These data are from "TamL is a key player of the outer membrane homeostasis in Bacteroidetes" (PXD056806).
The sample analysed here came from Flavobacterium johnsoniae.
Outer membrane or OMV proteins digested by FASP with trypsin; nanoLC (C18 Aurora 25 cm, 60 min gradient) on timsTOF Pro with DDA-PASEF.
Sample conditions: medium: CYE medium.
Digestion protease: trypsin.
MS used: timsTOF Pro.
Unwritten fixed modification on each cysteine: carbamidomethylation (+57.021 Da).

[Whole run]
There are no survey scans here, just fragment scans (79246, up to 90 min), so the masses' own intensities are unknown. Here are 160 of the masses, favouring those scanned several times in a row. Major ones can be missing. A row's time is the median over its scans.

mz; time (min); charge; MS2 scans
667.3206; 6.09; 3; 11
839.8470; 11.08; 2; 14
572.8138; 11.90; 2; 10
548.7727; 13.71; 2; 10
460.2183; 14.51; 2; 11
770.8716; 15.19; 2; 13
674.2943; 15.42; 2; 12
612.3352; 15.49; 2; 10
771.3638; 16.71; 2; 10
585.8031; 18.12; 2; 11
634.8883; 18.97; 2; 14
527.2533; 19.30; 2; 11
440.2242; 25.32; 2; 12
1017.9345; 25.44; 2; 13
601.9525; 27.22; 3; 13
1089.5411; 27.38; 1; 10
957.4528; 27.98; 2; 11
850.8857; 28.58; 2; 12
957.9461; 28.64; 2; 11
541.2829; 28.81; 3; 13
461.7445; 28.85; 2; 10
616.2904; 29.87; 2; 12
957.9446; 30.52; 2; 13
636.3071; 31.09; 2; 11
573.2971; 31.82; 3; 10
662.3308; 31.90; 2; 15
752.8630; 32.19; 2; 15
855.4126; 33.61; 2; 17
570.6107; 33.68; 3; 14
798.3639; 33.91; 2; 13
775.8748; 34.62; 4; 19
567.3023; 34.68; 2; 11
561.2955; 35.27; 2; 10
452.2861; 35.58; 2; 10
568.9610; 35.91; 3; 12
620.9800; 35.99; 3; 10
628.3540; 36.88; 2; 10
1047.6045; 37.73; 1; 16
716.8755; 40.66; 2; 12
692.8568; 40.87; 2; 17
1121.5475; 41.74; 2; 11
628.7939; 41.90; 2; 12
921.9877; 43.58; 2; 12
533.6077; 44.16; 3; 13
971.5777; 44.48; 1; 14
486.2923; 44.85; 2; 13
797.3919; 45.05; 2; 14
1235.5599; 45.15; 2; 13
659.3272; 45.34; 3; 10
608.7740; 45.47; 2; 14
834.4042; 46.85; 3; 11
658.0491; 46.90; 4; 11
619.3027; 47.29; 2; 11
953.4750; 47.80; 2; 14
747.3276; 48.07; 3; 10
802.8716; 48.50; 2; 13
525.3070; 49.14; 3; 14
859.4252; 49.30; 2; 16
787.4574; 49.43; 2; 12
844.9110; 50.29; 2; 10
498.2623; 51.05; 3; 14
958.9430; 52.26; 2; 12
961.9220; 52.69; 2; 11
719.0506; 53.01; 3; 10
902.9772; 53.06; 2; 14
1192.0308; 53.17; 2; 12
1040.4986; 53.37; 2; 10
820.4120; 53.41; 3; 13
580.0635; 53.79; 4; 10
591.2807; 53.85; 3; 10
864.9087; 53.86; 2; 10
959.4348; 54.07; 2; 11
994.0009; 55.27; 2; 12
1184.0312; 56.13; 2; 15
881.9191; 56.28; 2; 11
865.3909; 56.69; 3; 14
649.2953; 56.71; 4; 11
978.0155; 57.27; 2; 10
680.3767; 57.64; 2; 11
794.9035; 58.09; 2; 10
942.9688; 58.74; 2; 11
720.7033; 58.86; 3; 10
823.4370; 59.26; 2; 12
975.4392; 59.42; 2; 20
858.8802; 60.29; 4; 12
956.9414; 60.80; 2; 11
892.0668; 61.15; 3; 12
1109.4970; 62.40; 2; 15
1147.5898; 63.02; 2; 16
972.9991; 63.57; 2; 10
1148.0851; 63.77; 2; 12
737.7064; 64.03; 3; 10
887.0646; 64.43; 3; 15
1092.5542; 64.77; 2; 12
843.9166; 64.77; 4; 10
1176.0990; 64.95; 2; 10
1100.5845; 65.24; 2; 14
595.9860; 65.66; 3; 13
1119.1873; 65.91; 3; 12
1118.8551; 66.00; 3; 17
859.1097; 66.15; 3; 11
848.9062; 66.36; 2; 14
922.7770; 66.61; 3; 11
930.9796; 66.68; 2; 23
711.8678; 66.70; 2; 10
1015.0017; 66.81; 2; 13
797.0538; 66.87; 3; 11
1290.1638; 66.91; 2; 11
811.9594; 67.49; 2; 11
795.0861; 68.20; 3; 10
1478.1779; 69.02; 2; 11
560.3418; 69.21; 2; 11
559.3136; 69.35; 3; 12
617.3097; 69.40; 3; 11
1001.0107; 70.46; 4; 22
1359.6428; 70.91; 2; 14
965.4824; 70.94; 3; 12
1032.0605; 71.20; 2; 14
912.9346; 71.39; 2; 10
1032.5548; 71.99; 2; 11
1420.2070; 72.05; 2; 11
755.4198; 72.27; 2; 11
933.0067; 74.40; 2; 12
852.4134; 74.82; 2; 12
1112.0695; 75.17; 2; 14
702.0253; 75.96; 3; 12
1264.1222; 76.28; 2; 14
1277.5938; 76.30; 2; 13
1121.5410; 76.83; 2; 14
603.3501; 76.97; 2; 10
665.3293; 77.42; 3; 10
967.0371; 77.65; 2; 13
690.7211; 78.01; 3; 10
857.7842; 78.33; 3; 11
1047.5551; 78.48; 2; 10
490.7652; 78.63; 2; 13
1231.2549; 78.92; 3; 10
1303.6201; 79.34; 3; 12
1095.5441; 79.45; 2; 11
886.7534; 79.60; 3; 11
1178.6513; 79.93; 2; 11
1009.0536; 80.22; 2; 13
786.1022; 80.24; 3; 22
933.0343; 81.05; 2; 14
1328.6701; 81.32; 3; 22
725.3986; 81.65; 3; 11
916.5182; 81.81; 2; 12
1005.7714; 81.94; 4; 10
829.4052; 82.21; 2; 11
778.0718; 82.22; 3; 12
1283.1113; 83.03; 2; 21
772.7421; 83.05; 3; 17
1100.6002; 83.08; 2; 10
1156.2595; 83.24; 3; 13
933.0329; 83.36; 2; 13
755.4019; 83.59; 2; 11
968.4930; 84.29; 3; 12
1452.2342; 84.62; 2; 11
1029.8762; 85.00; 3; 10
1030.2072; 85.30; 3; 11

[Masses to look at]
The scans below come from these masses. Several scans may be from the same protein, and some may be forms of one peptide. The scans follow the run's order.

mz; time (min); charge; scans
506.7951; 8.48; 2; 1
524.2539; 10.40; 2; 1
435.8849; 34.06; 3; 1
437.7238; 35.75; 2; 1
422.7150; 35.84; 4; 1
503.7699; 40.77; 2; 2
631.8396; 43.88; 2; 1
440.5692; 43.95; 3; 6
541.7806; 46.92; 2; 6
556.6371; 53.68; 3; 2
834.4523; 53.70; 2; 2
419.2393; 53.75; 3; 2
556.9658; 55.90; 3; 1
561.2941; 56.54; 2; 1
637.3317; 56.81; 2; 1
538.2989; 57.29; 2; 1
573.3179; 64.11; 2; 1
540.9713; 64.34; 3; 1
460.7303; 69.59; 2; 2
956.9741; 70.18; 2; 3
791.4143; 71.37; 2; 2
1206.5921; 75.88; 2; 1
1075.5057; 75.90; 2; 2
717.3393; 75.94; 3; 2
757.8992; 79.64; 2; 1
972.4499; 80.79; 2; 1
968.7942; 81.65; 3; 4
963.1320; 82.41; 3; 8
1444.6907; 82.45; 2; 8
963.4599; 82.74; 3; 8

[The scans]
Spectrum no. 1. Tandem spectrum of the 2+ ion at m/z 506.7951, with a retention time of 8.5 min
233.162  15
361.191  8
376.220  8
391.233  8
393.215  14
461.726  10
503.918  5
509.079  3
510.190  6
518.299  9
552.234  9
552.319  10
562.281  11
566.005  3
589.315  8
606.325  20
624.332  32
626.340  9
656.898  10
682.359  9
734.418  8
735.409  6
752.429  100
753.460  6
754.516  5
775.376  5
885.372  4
Best candidate: IFKVTYNK, very likely, 90%
From: Leucyl/phenylalanyl-tRNA--protein transferase (aat, A5FJI6)
Annotated peaks: a2 (233.162) | y5-H2O (606.325) | y5 (624.332) | b6-H2O (734.418) | b6-NH3 (735.409) | b6 (752.429)

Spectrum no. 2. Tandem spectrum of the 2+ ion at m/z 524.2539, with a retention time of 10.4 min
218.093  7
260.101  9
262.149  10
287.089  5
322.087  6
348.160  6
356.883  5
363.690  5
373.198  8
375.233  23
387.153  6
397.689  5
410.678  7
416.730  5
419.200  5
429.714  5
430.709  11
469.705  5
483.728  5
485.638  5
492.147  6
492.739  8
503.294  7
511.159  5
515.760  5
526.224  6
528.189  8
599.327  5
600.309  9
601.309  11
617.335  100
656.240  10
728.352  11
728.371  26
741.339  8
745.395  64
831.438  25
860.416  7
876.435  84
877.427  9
Best candidate: GNMQNQISR, near certain, 99%
From: Porin (Fjoh_1779, A5FJ03)
Annotated peaks: y2 (262.149) | y6 2+ (373.198) | y3 (375.233) | y7-H2O 2+ (429.714) | y4 (503.294) | b5-NH3 (528.189) | y5-H2O (599.327) | y5-NH3 (600.309) | y5 (617.335) | b6-NH3 (656.240) | y6-NH3 (728.371) | y6 (745.395) | y7 (876.435)

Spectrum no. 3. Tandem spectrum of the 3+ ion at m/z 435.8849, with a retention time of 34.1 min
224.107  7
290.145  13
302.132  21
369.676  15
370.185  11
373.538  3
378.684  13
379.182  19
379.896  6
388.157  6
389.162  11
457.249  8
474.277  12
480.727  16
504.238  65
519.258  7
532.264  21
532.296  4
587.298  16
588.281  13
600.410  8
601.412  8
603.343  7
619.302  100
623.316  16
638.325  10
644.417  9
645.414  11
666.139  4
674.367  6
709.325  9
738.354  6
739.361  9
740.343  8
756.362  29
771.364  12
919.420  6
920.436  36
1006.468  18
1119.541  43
Best candidate: SVISYHSLEDR, near certain, 99%
From: Ribosomal RNA small subunit methyltransferase H (rsmH, A5FIX6)
Annotated peaks: y2 (290.145) | y6-H2O 2+ (369.676) | y6 2+ (378.684) | y5 (619.302) | y6-H2O (738.354) | y6 (756.362) | y7 (919.420) | y9 (1119.541)

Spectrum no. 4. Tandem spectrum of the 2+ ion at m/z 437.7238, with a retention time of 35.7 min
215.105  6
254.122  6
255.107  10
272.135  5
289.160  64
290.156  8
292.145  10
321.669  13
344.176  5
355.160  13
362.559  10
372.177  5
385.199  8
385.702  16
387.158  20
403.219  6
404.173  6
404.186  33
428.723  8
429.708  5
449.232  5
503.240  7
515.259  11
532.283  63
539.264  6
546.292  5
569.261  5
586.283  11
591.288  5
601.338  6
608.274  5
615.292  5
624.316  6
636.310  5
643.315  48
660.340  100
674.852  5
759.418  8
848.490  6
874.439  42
Best candidate: DVQKDNR, near certain, 99%
From: Porin (Fjoh_1779, A5FJ03)
Annotated peaks: b2 (215.105) | y2-NH3 (272.135) | y2 (289.160) | y5-H2O 2+ (321.669) | y3-NH3 (387.158) | y3 (404.186) | p-H2O 2+ (428.723) | y4-NH3 (515.259) | y4 (532.283) | b5-NH3 (569.261) | b5 (586.283) | y5-NH3 (643.315) | y5 (660.340) | y6 (759.418) | p (874.439)

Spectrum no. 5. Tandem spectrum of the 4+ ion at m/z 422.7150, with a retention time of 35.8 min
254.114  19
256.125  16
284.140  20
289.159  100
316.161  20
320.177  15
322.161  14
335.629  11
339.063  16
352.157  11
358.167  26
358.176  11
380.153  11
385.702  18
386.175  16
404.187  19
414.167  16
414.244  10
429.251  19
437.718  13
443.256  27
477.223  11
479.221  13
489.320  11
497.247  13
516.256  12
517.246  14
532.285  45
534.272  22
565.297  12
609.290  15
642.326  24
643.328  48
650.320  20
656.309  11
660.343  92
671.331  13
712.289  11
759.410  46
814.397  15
Relative to scan 4, this peptide measures about 813.40 Da heavier. Shared peaks include scan 4's y2, y3, y4, y5 and y6.
Best candidate: GKDGIN(-nh3)VFDVQKDNR, likely, 70% or something unlisted, long shot, 30%
From: Porin (Fjoh_1779, A5FJ03), if the peptide is right
Annotated peaks: y2 (289.159) | y5-NH3 2+ (322.161) | b4 (358.176) | y3-H2O (386.175) | y3 (404.187) | y7 2+ (437.718) | y4 (532.285) | y10 2+ (609.290) | y5-H2O (642.326) | y5-NH3 (643.328) | b7-NH3 (650.320) | y5 (660.343) | y6 (759.410) | b8 (814.397)

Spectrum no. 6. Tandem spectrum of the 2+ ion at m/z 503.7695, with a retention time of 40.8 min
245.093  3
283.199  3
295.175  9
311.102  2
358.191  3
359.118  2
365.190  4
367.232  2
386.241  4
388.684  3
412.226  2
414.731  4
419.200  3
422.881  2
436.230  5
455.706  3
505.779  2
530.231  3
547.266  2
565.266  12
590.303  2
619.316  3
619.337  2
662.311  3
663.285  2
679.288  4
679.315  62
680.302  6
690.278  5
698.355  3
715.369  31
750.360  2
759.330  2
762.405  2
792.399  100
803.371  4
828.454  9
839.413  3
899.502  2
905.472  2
Best candidate: TLINENFR, near certain, 99%
From: Ribosomal RNA small subunit methyltransferase H (rsmH, A5FIX6)
Annotated peaks: y3-NH3 (419.200) | y3 (436.230) | y4-H2O (547.266) | y4 (565.266) | y5 (679.315) | y6 (792.399) | y7 (905.472)

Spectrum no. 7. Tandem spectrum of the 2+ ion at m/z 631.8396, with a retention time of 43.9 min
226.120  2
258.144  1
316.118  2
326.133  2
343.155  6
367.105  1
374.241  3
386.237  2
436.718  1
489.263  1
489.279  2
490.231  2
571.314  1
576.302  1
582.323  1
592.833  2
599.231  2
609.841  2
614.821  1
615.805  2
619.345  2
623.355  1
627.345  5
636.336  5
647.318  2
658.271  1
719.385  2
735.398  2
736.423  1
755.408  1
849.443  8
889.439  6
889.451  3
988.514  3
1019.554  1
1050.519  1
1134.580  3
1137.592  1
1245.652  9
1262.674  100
Best candidate: KDGINVFDVQK, near certain, 99%
From: Porin (Fjoh_1779, A5FJ03)
Annotated peaks: b2-H2O (226.120) | y2-NH3 (258.144) | y3 (374.241) | b8-NH3 2+ (436.718) | y4 (489.263) | internal FDVQ (490.231) | b6 (627.345) | y5 (636.336) | y6 (735.398) | y7 (849.443) | b8 (889.439) | b9 (988.514) | y9 (1019.554) | y10 (1134.580) | p (1262.674)

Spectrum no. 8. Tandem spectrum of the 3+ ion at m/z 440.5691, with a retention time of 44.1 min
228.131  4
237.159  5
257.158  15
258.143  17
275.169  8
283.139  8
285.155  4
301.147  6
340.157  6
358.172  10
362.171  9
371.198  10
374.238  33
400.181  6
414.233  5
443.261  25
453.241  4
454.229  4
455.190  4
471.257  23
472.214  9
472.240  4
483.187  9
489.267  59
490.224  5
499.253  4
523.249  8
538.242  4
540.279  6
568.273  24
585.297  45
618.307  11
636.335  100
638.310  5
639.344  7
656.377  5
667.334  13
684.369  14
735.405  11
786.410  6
Against scan 7, the neutral mass is about 57.02 Da heavier. Recurring here: that scan's y3, y4, y5 and y6. Shifted by that mass: that scan's b6 to 684.369 (b7 here).
Best candidate: GKDGINVFDVQK, near certain, 99%
From: Porin (Fjoh_1779, A5FJ03)
Annotated peaks: y2-H2O (257.158) | y2-NH3 (258.143) | y2 (275.169) | b3-H2O (283.139) | internal GIN (285.155) | b3 (301.147) | b4-H2O (340.157) | b4 (358.172) | internal VFD (362.171) | y3 (374.238) | internal DGIN (400.181) | internal KDGI (414.233) | a5 (443.261) | b5-H2O (453.241) | b5-NH3 (454.229) | b5 (471.257) | y4-NH3 (472.240) | y4 (489.267) | b6-NH3 (568.273) | b6 (585.297) | y5 (636.335) | a7 (656.377) | b7-NH3 (667.334) | b7 (684.369) | y6 (735.405)

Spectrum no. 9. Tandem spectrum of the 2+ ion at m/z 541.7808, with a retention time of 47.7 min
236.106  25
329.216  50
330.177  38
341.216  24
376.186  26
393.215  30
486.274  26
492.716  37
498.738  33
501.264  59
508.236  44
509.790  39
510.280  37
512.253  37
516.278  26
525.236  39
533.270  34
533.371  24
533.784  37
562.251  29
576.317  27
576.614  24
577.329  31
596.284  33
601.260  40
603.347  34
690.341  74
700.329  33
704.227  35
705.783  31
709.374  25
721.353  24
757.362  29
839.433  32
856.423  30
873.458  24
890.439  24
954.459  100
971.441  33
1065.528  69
Best candidate: KDFLADVM(ox)K, near certain, 99%
From: Porin (Fjoh_1779, A5FJ03)
Annotated peaks: y3-CH4SO (329.216) | y3-NH3 (376.186) | y3 (393.215) | b4-H2O (486.274) | y4 (508.236) | p-NH3 2+ (533.270) | y5-NH3 (562.251) | b6 (690.341) | y7 (839.433) | y8 (954.459)

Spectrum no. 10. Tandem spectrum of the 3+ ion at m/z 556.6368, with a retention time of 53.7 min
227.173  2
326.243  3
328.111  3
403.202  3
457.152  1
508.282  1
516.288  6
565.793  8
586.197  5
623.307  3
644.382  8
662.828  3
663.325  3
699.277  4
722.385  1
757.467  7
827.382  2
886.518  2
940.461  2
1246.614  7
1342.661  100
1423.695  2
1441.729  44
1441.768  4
Best candidate: LIVPDDEEIKINNR, near certain, 99%
From: Ribosomal RNA small subunit methyltransferase H (rsmH, A5FIX6)
Annotated peaks: b2 (227.173) | b3 (326.243) | internal PDD (328.111) | y3 (403.202) | y8 2+ (508.282) | y4 (516.288) | y9 2+ (565.793) | internal PDDEE (586.197) | y10 2+ (623.307) | y5 (644.382) | y11-H2O 2+ (662.828) | y11-NH3 2+ (663.325) | y6 (757.467) | y7 (886.518) | y11 (1342.661) | y12 (1441.729)

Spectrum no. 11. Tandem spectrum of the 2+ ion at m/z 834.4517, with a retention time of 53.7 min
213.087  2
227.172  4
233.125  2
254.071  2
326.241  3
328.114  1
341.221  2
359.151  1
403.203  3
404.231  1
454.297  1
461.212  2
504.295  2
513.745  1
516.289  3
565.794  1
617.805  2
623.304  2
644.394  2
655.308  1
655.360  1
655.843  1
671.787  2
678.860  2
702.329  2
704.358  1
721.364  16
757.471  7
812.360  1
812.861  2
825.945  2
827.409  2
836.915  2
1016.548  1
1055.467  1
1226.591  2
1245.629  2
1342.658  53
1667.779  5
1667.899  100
Same neutral mass as scan 10, at another charge and at about the same time. Recurring here: scan 10's b3, y3, y4, y5, y6, y9 2+, y10 2+ and y11.
Best candidate: LIVPDDEEIKINNR, near certain, 99%
From: Ribosomal RNA small subunit methyltransferase H (rsmH, A5FIX6)
Annotated peaks: internal PD (213.087) | b2 (227.172) | b3 (326.241) | internal PDD (328.114) | y3 (403.203) | y4 (516.289) | y9 2+ (565.794) | y10 2+ (623.304) | y5 (644.394) | y12 2+ (721.364) | y6 (757.471) | p-NH3 2+ (825.945) | y10 (1245.629) | y11 (1342.658) | p (1667.899)

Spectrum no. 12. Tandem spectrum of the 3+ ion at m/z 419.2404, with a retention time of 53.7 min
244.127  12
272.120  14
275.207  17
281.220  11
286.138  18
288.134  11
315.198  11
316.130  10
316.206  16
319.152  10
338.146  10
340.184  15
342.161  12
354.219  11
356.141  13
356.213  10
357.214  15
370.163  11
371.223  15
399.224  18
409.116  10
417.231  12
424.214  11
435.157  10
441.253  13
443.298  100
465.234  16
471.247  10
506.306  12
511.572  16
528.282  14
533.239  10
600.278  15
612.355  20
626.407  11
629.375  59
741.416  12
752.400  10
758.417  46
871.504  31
Best candidate: VGDLIEWPAKK, near certain, 99%
From: Regulator of nucleoside diphosphate kinase (SAMN05444388_10536, A0A1M5NLG5)
Annotated peaks: a3 (244.127) | b3 (272.120) | y2 (275.207) | internal GDL (286.138) | internal EW-CO (288.134) | internal EW (316.130) | internal GDLI (399.224) | y4 (443.298) | internal DLIE (471.247) | y5-NH3 (612.355) | y5 (629.375) | y6 (758.417) | y7 (871.504)

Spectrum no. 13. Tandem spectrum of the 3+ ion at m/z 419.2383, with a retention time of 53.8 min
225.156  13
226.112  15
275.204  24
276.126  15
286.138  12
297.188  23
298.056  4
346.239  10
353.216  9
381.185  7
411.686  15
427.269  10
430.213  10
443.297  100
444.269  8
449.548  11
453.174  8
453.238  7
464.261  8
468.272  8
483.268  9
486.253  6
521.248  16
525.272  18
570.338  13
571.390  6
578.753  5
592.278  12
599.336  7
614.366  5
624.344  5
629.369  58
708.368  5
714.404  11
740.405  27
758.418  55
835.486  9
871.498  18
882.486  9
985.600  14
Same precursor as scan 12 and at about the same time. The peaks in common include scan 12's y2, y4, y5, y6 and y7.
Best candidate: VGDLIEWPAKK, near certain, 99%
From: Regulator of nucleoside diphosphate kinase (SAMN05444388_10536, A0A1M5NLG5)
Annotated peaks: y2 (275.204) | internal GDL (286.138) | internal PAK (297.188) | y3 (346.239) | y4 (443.297) | internal WPAK (483.268) | y5 (629.369) | y6-H2O (740.405) | y6 (758.418) | y7 (871.498)

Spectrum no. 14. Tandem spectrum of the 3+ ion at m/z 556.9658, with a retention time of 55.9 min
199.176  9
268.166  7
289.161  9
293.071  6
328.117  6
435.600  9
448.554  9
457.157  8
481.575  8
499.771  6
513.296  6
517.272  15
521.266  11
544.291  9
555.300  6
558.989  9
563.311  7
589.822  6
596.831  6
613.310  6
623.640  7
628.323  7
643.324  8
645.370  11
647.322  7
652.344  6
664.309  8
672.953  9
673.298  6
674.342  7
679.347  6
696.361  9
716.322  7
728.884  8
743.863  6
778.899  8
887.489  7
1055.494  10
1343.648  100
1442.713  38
Compared with scan 11, the neutral mass is about 0.99 Da heavier. Moved by the same mass: that scan's y4 to 517.272, y5 to 645.370, y11 to 1343.648.
Best candidate: LIVPDDEEIKIN(deam)NR, toss-up, 60% or LIVPDDEEIKINN(deam)R, long shot, 10% or something unlisted, long shot, 30%
Localization is not certain.
From: Ribosomal RNA small subunit methyltransferase H (rsmH, A5FIX6), if the peptide is right
Annotated peaks (first sequence): y2 (289.161) | y11 3+ (448.554) | internal PDDE (457.157) | y12 3+ (481.575) | y8-H2O 2+ (499.771) | y4 (517.272) | y5 (645.370) | y7 (887.489) | y11 (1343.648) | y12 (1442.713)

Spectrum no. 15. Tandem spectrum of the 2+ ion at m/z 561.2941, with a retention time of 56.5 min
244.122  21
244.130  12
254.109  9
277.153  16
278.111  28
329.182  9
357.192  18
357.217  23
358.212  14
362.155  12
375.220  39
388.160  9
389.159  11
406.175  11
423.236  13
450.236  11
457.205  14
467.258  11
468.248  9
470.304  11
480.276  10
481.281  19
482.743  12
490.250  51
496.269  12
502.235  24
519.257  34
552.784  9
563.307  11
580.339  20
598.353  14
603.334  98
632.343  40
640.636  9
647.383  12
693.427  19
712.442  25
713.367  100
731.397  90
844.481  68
Best candidate: GGYLQIDKLD, near certain, 99%
From: Porin (Fjoh_1779, A5FJ03)
Annotated peaks: internal DK (244.130) | internal YL (277.153) | b3 (278.111) | y6-H2O 2+ (357.192) | y3-H2O (357.217) | y3 (375.220) | y4 (490.250) | b5-NH3 (502.235) | b5 (519.257) | p-NH3 2+ (552.784) | y5 (603.334) | b6 (632.343) | y6 (731.397) | y7 (844.481)

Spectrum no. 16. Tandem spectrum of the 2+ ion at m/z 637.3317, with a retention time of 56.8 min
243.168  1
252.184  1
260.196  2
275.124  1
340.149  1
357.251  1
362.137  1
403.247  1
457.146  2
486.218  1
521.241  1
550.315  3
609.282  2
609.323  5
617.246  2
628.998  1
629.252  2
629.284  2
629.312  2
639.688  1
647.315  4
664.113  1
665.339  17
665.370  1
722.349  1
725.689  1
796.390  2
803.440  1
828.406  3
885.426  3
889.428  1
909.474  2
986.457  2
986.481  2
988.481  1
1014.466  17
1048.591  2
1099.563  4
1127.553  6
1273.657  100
Best candidate: RVFFDYGELK, near certain, 99%
From: Ribosomal RNA small subunit methyltransferase H (rsmH, A5FIX6)
Annotated peaks: y2-NH3 (243.168) | y2 (260.196) | b3 (403.247) | b4 (550.315) | y5 (609.323) | b5 (665.339) | b6 (828.406) | b7 (885.426) | b8 (1014.466) | y9-H2O (1099.563) | b9 (1127.553) | p (1273.657)

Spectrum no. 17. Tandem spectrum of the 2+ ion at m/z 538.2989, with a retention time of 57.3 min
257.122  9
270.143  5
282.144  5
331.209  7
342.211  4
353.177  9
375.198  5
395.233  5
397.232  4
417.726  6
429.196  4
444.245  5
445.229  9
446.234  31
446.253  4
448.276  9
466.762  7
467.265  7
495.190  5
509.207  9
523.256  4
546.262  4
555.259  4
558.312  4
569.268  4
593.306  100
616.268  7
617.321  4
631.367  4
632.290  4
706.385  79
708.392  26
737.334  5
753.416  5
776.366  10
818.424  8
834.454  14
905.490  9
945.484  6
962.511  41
Best candidate: LGAQLFDGVR, near certain, 99%
From: Porin (Fjoh_1779, A5FJ03)
Annotated peaks: y3 (331.209) | b4-NH3 (353.177) | y7 2+ (417.726) | y8-H2O 2+ (444.245) | y4 (446.234) | y5 (593.306) | y6 (706.385) | y7 (834.454) | y8 (905.490) | y9-NH3 (945.484) | y9 (962.511)

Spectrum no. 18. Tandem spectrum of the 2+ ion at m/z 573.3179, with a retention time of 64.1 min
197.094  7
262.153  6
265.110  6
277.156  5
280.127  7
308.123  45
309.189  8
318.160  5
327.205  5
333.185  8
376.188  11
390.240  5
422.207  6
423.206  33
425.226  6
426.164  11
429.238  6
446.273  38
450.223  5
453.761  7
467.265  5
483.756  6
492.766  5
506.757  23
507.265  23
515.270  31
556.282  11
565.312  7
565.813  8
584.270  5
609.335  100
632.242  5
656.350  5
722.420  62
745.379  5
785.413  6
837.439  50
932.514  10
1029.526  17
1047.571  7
Best candidate: VNLD(-h2o)IYLASR, long shot, 35% or something unlisted, likely, 65%
From: Porin (Fjoh_1779, A5FJ03), if the peptide is right
Annotated peaks: b2-NH3 (197.094) | y2 (262.153) | internal IY (277.156) | b3-H2O (309.189) | b3 (327.205) | y3 (333.185) | internal IYL (390.240) | y4-NH3 (429.238) | y4 (446.273) | y9-NH3 2+ (515.270) | y5 (609.335) | y6 (722.420) | y8 (932.514) | y9-NH3 (1029.526)

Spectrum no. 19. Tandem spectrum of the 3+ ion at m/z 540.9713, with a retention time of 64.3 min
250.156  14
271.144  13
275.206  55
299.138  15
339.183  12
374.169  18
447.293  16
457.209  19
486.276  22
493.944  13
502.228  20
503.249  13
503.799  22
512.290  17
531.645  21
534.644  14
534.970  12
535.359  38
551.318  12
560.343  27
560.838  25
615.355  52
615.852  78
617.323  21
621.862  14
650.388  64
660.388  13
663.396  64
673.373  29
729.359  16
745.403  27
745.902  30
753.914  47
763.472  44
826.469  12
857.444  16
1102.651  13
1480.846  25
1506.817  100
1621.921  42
Best candidate: GGYLQ(-nh3)IDKLDFIKK, likely, 70% or something unlisted, long shot, 30%
From: Porin (Fjoh_1779, A5FJ03), if the peptide is right
Annotated peaks: y2 (275.206) | b5 (502.228) | y8 2+ (503.799) | p-H2O 3+ (534.970) | y4 (535.359) | y9 2+ (560.343) | y10 2+ (615.852) | b11 2+ (617.323) | y5 (650.388) | y11-H2O 2+ (663.396) | y6 (763.472) | y9-NH3 (1102.651)

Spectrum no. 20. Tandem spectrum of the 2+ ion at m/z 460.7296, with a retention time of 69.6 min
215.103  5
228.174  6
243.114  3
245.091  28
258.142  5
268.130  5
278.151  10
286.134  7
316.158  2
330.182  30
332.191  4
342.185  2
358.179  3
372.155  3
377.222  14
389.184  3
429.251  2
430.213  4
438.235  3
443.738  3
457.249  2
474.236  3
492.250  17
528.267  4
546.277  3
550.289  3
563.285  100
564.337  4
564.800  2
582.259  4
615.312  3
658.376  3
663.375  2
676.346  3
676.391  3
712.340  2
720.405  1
Best candidate: D(-h2o)FLADVMK, very likely, 90%
From: Porin (Fjoh_1779, A5FJ03)
Annotated peaks: internal DV (215.103) | b2 (245.091) | y2 (278.151) | a3 (330.182) | b3 (358.179) | y3 (377.222) | y4-H2O (474.236) | y4 (492.250) | y5 (563.285)

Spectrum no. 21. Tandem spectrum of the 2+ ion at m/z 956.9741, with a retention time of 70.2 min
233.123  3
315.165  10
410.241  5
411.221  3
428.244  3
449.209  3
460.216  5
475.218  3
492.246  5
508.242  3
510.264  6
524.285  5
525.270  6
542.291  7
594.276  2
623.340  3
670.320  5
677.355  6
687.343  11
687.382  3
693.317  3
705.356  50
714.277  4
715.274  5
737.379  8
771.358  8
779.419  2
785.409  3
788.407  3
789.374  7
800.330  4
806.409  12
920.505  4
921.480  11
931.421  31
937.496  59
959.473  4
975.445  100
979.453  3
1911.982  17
Best candidate: no reliable match

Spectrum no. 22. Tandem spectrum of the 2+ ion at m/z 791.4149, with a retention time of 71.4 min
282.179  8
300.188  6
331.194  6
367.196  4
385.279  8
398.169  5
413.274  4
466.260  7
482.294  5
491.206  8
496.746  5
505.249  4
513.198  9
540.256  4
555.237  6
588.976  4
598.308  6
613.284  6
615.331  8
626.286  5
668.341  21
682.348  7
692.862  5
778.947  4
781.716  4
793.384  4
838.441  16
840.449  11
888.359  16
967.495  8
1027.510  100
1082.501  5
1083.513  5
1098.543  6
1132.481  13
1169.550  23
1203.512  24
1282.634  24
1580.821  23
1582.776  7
Best candidate: ISVLSDEGIAMVGYK, near certain, 99%
From: Regulator of nucleoside diphosphate kinase (SAMN05444388_10536, A0A1M5NLG5)
Annotated peaks: b3-H2O (282.179) | b3 (300.188) | y3 (367.196) | a4 (385.279) | b4 (413.274) | y4 (466.260) | b5-H2O (482.294) | b6 (615.331) | y6 (668.341) | y13-H2O 2+ (682.348) | y8 (838.441) | y9 (967.495) | y10 (1082.501) | y10 iso1 (1083.513) | b11-H2O (1098.543) | y11 (1169.550) | y12 (1282.634)

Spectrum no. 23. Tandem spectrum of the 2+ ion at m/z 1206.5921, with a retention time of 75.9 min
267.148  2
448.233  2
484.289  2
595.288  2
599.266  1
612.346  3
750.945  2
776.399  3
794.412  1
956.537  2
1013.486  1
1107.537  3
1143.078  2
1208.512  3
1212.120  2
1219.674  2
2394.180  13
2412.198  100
Best candidate: not identified

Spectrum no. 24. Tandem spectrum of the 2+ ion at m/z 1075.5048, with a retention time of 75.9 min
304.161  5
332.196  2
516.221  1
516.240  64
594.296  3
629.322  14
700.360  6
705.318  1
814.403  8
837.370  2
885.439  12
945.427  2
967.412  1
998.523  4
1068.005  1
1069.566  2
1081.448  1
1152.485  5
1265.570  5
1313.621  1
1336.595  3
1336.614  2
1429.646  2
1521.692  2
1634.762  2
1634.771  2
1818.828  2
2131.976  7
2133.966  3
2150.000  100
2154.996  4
Best candidate: LFAFDQDEDALANALPDER, near certain, 99%
From: Ribosomal RNA small subunit methyltransferase H (rsmH, A5FIX6)
Annotated peaks: y2 (304.161) | b3 (332.196) | y4 (516.240) | b5 (594.296) | y5 (629.322) | y6 (700.360) | b6-NH3 (705.318) | y7 (814.403) | b7 (837.370) | y8 (885.439) | y17 2+ (945.427) | y9 (998.523) | y10 (1069.566) | b9 (1081.448) | b10 (1152.485) | b11 (1265.570) | y12 (1313.621) | b12 (1336.614) | b14 (1521.692) | b15 (1634.771) | y16 (1818.828) | p (2150.000)

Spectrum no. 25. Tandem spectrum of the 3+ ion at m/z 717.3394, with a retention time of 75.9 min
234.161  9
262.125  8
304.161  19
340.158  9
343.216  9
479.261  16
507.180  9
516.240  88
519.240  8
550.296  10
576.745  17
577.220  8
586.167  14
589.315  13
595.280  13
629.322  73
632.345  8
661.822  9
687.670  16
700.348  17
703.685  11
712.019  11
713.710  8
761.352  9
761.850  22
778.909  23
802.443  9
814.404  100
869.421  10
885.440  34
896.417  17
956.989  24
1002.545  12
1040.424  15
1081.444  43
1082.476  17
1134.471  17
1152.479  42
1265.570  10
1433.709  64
The same neutral mass as scan 24, at another charge and at about the same time. Shared peaks include that scan's b9, b10, b11, y2, y4, y5, y7 and y8.
Best candidate: LFAFDQDEDALANALPDER, very likely, 90%
From: Ribosomal RNA small subunit methyltransferase H (rsmH, A5FIX6)
Annotated peaks: y2 (304.161) | b4 (479.261) | y4 (516.240) | y5 (629.322) | y7 (814.404) | y8 (885.440) | b9 (1081.444) | b10-H2O (1134.471) | b10 (1152.479) | b11 (1265.570)

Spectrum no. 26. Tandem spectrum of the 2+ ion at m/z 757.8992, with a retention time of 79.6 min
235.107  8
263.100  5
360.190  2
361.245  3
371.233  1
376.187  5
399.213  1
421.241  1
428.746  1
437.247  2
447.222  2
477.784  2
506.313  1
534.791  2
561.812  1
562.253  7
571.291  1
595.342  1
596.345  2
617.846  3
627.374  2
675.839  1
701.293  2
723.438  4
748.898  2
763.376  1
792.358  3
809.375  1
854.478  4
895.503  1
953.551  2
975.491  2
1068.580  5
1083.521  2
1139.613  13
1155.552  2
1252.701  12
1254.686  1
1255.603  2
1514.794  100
Best candidate: DFLADVMKYATIK, near certain, 99%
From: Porin (Fjoh_1779, A5FJ03)
Annotated peaks: a2 (235.107) | b2 (263.100) | y3 (361.245) | b3 (376.187) | b4 (447.222) | y9 2+ (534.791) | b5 (562.253) | y5 (595.342) | y11-H2O 2+ (617.846) | b12-H2O 2+ (675.839) | y6 (723.438) | p-H2O 2+ (748.898) | b7 (792.358) | y7 (854.478) | y8 (953.551) | y9 (1068.580) | b9 (1083.521) | y10 (1139.613) | y11 (1252.701) | b11 (1255.603) | p (1514.794)

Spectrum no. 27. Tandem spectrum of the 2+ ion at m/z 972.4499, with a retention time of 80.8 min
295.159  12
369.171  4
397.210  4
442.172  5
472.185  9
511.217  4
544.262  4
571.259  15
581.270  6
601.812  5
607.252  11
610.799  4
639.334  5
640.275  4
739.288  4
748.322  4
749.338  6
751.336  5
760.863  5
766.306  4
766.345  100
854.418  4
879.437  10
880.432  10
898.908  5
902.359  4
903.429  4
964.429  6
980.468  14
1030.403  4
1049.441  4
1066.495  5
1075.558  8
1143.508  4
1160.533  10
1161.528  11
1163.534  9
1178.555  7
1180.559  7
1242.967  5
Best candidate: LMNTENNFTLPGADMYL, very likely, 90%
From: Porin (Fjoh_1779, A5FJ03)
Annotated peaks: y2 (295.159) | internal PGADM (472.185) | b5-H2O (571.259) | y7-H2O (748.322) | y7 (766.345) | y8 (879.437) | y8 iso1 (880.432) | b8 (964.429) | y9 (980.468) | b10-H2O (1160.533) | b10-NH3 (1161.528) | b10 (1178.555)

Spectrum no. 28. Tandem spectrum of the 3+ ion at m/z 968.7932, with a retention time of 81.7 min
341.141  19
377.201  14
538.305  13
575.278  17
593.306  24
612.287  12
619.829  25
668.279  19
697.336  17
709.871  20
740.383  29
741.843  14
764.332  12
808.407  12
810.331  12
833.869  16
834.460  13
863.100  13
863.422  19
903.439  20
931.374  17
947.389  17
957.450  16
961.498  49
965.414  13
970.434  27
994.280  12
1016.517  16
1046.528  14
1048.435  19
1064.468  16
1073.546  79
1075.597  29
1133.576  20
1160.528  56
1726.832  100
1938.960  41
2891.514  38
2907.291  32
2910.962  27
Best candidate: LMNTEN(deam)NFTLPGADM(ox)YLGAQLFDGVR, long shot, 20% or LMNTENN(deam)FTLPGADM(ox)YLGAQLFDGVR, long shot, 20% or LMN(deam)TENNFTLPGADM(ox)YLGAQLFDGVR, long shot, 15% or something unlisted, toss-up, 45%
Localization is not certain.
From: Porin (Fjoh_1779, A5FJ03), if the peptide is right
Annotated peaks (first sequence): y10 2+ (538.305) | y5 (593.306) | y11 2+ (619.829) | y13-H2O 2+ (741.843) | y7 (834.460) | y16 2+ (863.422) | b8-H2O (947.389) | y18-H2O 2+ (961.498) | b8 (965.414) | b9-H2O (1048.435) | y10 (1075.597)

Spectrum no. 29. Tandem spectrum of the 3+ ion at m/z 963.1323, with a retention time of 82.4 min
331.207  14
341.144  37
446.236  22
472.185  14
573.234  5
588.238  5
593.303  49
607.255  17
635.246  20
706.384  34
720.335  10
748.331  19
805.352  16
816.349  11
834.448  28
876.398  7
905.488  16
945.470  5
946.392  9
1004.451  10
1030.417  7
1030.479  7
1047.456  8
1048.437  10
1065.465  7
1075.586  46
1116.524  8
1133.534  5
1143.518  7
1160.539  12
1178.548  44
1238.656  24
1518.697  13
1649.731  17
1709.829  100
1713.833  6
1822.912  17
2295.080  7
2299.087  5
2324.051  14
Relative to scan 27, this peptide measures about 943.49 Da heavier. Shared peaks include that scan's b10. Shifted by that mass: scan 27's y2 to 1238.656 (y11 here), y7 to 1709.829 (y16 here), y8 to 1822.912 (y17 here).
Best candidate: LMNTENNFTLPGADMYLGAQLFDGVR, very likely, 90%
From: Porin (Fjoh_1779, A5FJ03)
Annotated peaks: y3 (331.207) | internal PGAD (341.144) | y4 (446.236) | internal PGADM (472.185) | y5 (593.303) | internal PGADMY (635.246) | y6 (706.384) | y7 (834.448) | y8 (905.488) | y9-NH3 (945.470) | b8-H2O (946.392) | b9-H2O (1047.456) | b9-NH3 (1048.437) | b9 (1065.465) | y10 (1075.586) | b10-H2O (1160.539) | b10 (1178.548) | y11 (1238.656) | b14 (1518.697) | b15 (1649.731) | y16 (1709.829) | y17 (1822.912) | b21 (2295.080) | y21 (2299.087)

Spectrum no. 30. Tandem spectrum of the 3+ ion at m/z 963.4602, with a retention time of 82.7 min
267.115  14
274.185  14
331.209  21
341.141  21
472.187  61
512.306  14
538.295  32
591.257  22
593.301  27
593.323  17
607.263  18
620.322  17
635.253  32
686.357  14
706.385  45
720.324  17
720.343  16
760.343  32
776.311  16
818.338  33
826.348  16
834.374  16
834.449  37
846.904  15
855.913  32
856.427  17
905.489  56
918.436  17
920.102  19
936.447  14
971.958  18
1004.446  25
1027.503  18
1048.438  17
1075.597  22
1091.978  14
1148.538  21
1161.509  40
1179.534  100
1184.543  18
Best candidate: LMNTENN(deam)FTLPGADMYLGAQLFDGVR, long shot, 35% or LMN(deam)TENNFTLPGADMYLGAQLFDGVR, long shot, 25% or LMNTEN(deam)NFTLPGADMYLGAQLFDGVR, long shot, 25% or something unlisted, long shot, 15%
Localization is not certain.
From: Porin (Fjoh_1779, A5FJ03)
Annotated peaks (first sequence): y2 (274.185) | y3 (331.209) | internal PGADM (472.187) | y10 2+ (538.295) | y5 (593.301) | internal PGADMY (635.253) | y6 (706.385) | b7 (818.338) | y7 (834.449) | y16-NH3 2+ (846.904) | y8 (905.489) | y19-NH3 2+ (1027.503) | b9-H2O (1048.438) | y10 (1075.597) | b10-H2O (1161.509) | b10 (1179.534)

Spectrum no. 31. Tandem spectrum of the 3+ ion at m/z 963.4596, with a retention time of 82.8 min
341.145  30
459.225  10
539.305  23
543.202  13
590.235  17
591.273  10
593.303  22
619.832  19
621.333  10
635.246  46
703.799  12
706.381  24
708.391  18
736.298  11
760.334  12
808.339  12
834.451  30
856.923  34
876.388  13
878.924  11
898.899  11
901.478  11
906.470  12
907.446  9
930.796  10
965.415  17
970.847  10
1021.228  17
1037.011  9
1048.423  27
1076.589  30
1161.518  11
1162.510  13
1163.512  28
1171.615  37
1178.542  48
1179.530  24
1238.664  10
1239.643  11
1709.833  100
Best candidate: LMNTEN(deam)NFTLPGADMYLGAQLFDGVR, long shot, 20% or LMN(deam)TENNFTLPGADMYLGAQLFDGVR, long shot, 20% or LMNTENN(deam)FTLPGADMYLGAQLFDGVR, long shot, 15% or something unlisted, toss-up, 45%
Localization is not certain.
From: Porin (Fjoh_1779, A5FJ03), if the peptide is right
Annotated peaks (first sequence): internal PGAD (341.145) | y5 (593.303) | y11 2+ (619.832) | internal PGADMY (635.246) | y6 (706.381) | y7 (834.451) | b8 (965.415) | b9-H2O (1048.423) | b10-H2O (1161.518) | b10-NH3 (1162.510) | b10 (1179.530) | y11 (1238.664) | y16 (1709.833)

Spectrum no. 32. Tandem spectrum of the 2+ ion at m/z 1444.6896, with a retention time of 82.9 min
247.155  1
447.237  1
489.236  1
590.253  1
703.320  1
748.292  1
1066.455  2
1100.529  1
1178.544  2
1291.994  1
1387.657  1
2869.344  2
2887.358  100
Best candidate: LMNTENNFTLPGADMYLGAQLFDGVR as its M+1 isotope, long shot, 30% or LMN(deam)TENNFTLPGADMYLGAQLFDGVR, long shot, 5% or something unlisted, likely, 65%
From: Porin (Fjoh_1779, A5FJ03), if the peptide is right
Annotated peaks (first sequence): b6 (703.320) | b10 (1178.544) | y25 2+ (1387.657) | p (2887.358)

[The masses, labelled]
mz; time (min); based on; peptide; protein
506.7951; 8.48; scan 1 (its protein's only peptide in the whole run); IFKVTYNK; aat (rests on one peptide)
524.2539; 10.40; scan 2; GNMQNQISR; Porin (A5FJ03)
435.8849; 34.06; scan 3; SVISYHSLEDR; rsmH
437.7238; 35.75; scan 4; DVQKDNR; Porin (A5FJ03)
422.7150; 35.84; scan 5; GKDGIN(-nh3)VFDVQKDNR (uncertain); Porin (A5FJ03), if the peptide is right
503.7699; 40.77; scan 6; TLINENFR; rsmH
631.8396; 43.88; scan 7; KDGINVFDVQK; Porin (A5FJ03)
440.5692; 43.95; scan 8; GKDGINVFDVQK; Porin (A5FJ03)
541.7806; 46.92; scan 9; KDFLADVM(ox)K; Porin (A5FJ03)
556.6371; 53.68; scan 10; LIVPDDEEIKINNR; rsmH
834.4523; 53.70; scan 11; LIVPDDEEIKINNR; rsmH
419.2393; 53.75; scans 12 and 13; VGDLIEWPAKK; Regulator of nucleoside diphosphate kinase (A0A1M5NLG5)
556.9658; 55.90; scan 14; LIVPDDEEIKIN(deam)NR (uncertain); rsmH, if the peptide is right
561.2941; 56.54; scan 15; GGYLQIDKLD; Porin (A5FJ03)
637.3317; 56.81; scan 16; RVFFDYGELK; rsmH
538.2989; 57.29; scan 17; LGAQLFDGVR; Porin (A5FJ03)
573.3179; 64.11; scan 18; VNLD(-h2o)IYLASR (only a guess); Porin (A5FJ03), if the peptide is right
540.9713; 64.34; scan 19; GGYLQ(-nh3)IDKLDFIKK (uncertain); Porin (A5FJ03), if the peptide is right
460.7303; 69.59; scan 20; D(-h2o)FLADVMK; Porin (A5FJ03)
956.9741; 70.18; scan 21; unknown; -
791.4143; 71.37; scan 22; ISVLSDEGIAMVGYK; Regulator of nucleoside diphosphate kinase (A0A1M5NLG5)
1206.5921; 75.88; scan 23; unknown; -
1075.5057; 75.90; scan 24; LFAFDQDEDALANALPDER; rsmH
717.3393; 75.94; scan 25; LFAFDQDEDALANALPDER; rsmH
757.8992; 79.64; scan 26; DFLADVMKYATIK; Porin (A5FJ03)
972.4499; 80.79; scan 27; LMNTENNFTLPGADMYL; Porin (A5FJ03)
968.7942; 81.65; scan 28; LMNTEN(deam)NFTLPGADM(ox)YLGAQLFDGVR (only a guess); Porin (A5FJ03), if the peptide is right
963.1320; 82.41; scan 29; LMNTENNFTLPGADMYLGAQLFDGVR; Porin (A5FJ03)
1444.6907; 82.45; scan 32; LMNTENNFTLPGADMYLGAQLFDGVR as its M+1 isotope (only a guess); Porin (A5FJ03), if the peptide is right
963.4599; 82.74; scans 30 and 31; LMNTENN(deam)FTLPGADMYLGAQLFDGVR (site uncertain); Porin (A5FJ03)

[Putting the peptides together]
- Scans 2, 4, 7, 8, 9, 15, 17, 20, 26, 27, 29 and 30: 11 peptides of Porin (Fjoh_1779, A5FJ03). These scans cover residues 24-47, 97-122, 141-150 and 154-167 of its 483 residues. Scans 5, 18, 19, 28, 31 and 32 may belong here too.
- Scans 3, 6, 10, 11, 16, 24 and 25: 5 peptides of Ribosomal RNA small subunit methyltransferase H (rsmH, A5FIX6). These scans cover residues 52-70, 72-79, 148-157, 234-244 and 277-290 of its 302 residues. Scan 14 may belong here too.
- Scans 12, 13 and 22: 2 peptides of Regulator of nucleoside diphosphate kinase (SAMN05444388_10536, A0A1M5NLG5). These scans cover residues 87-112 of its 126 residues.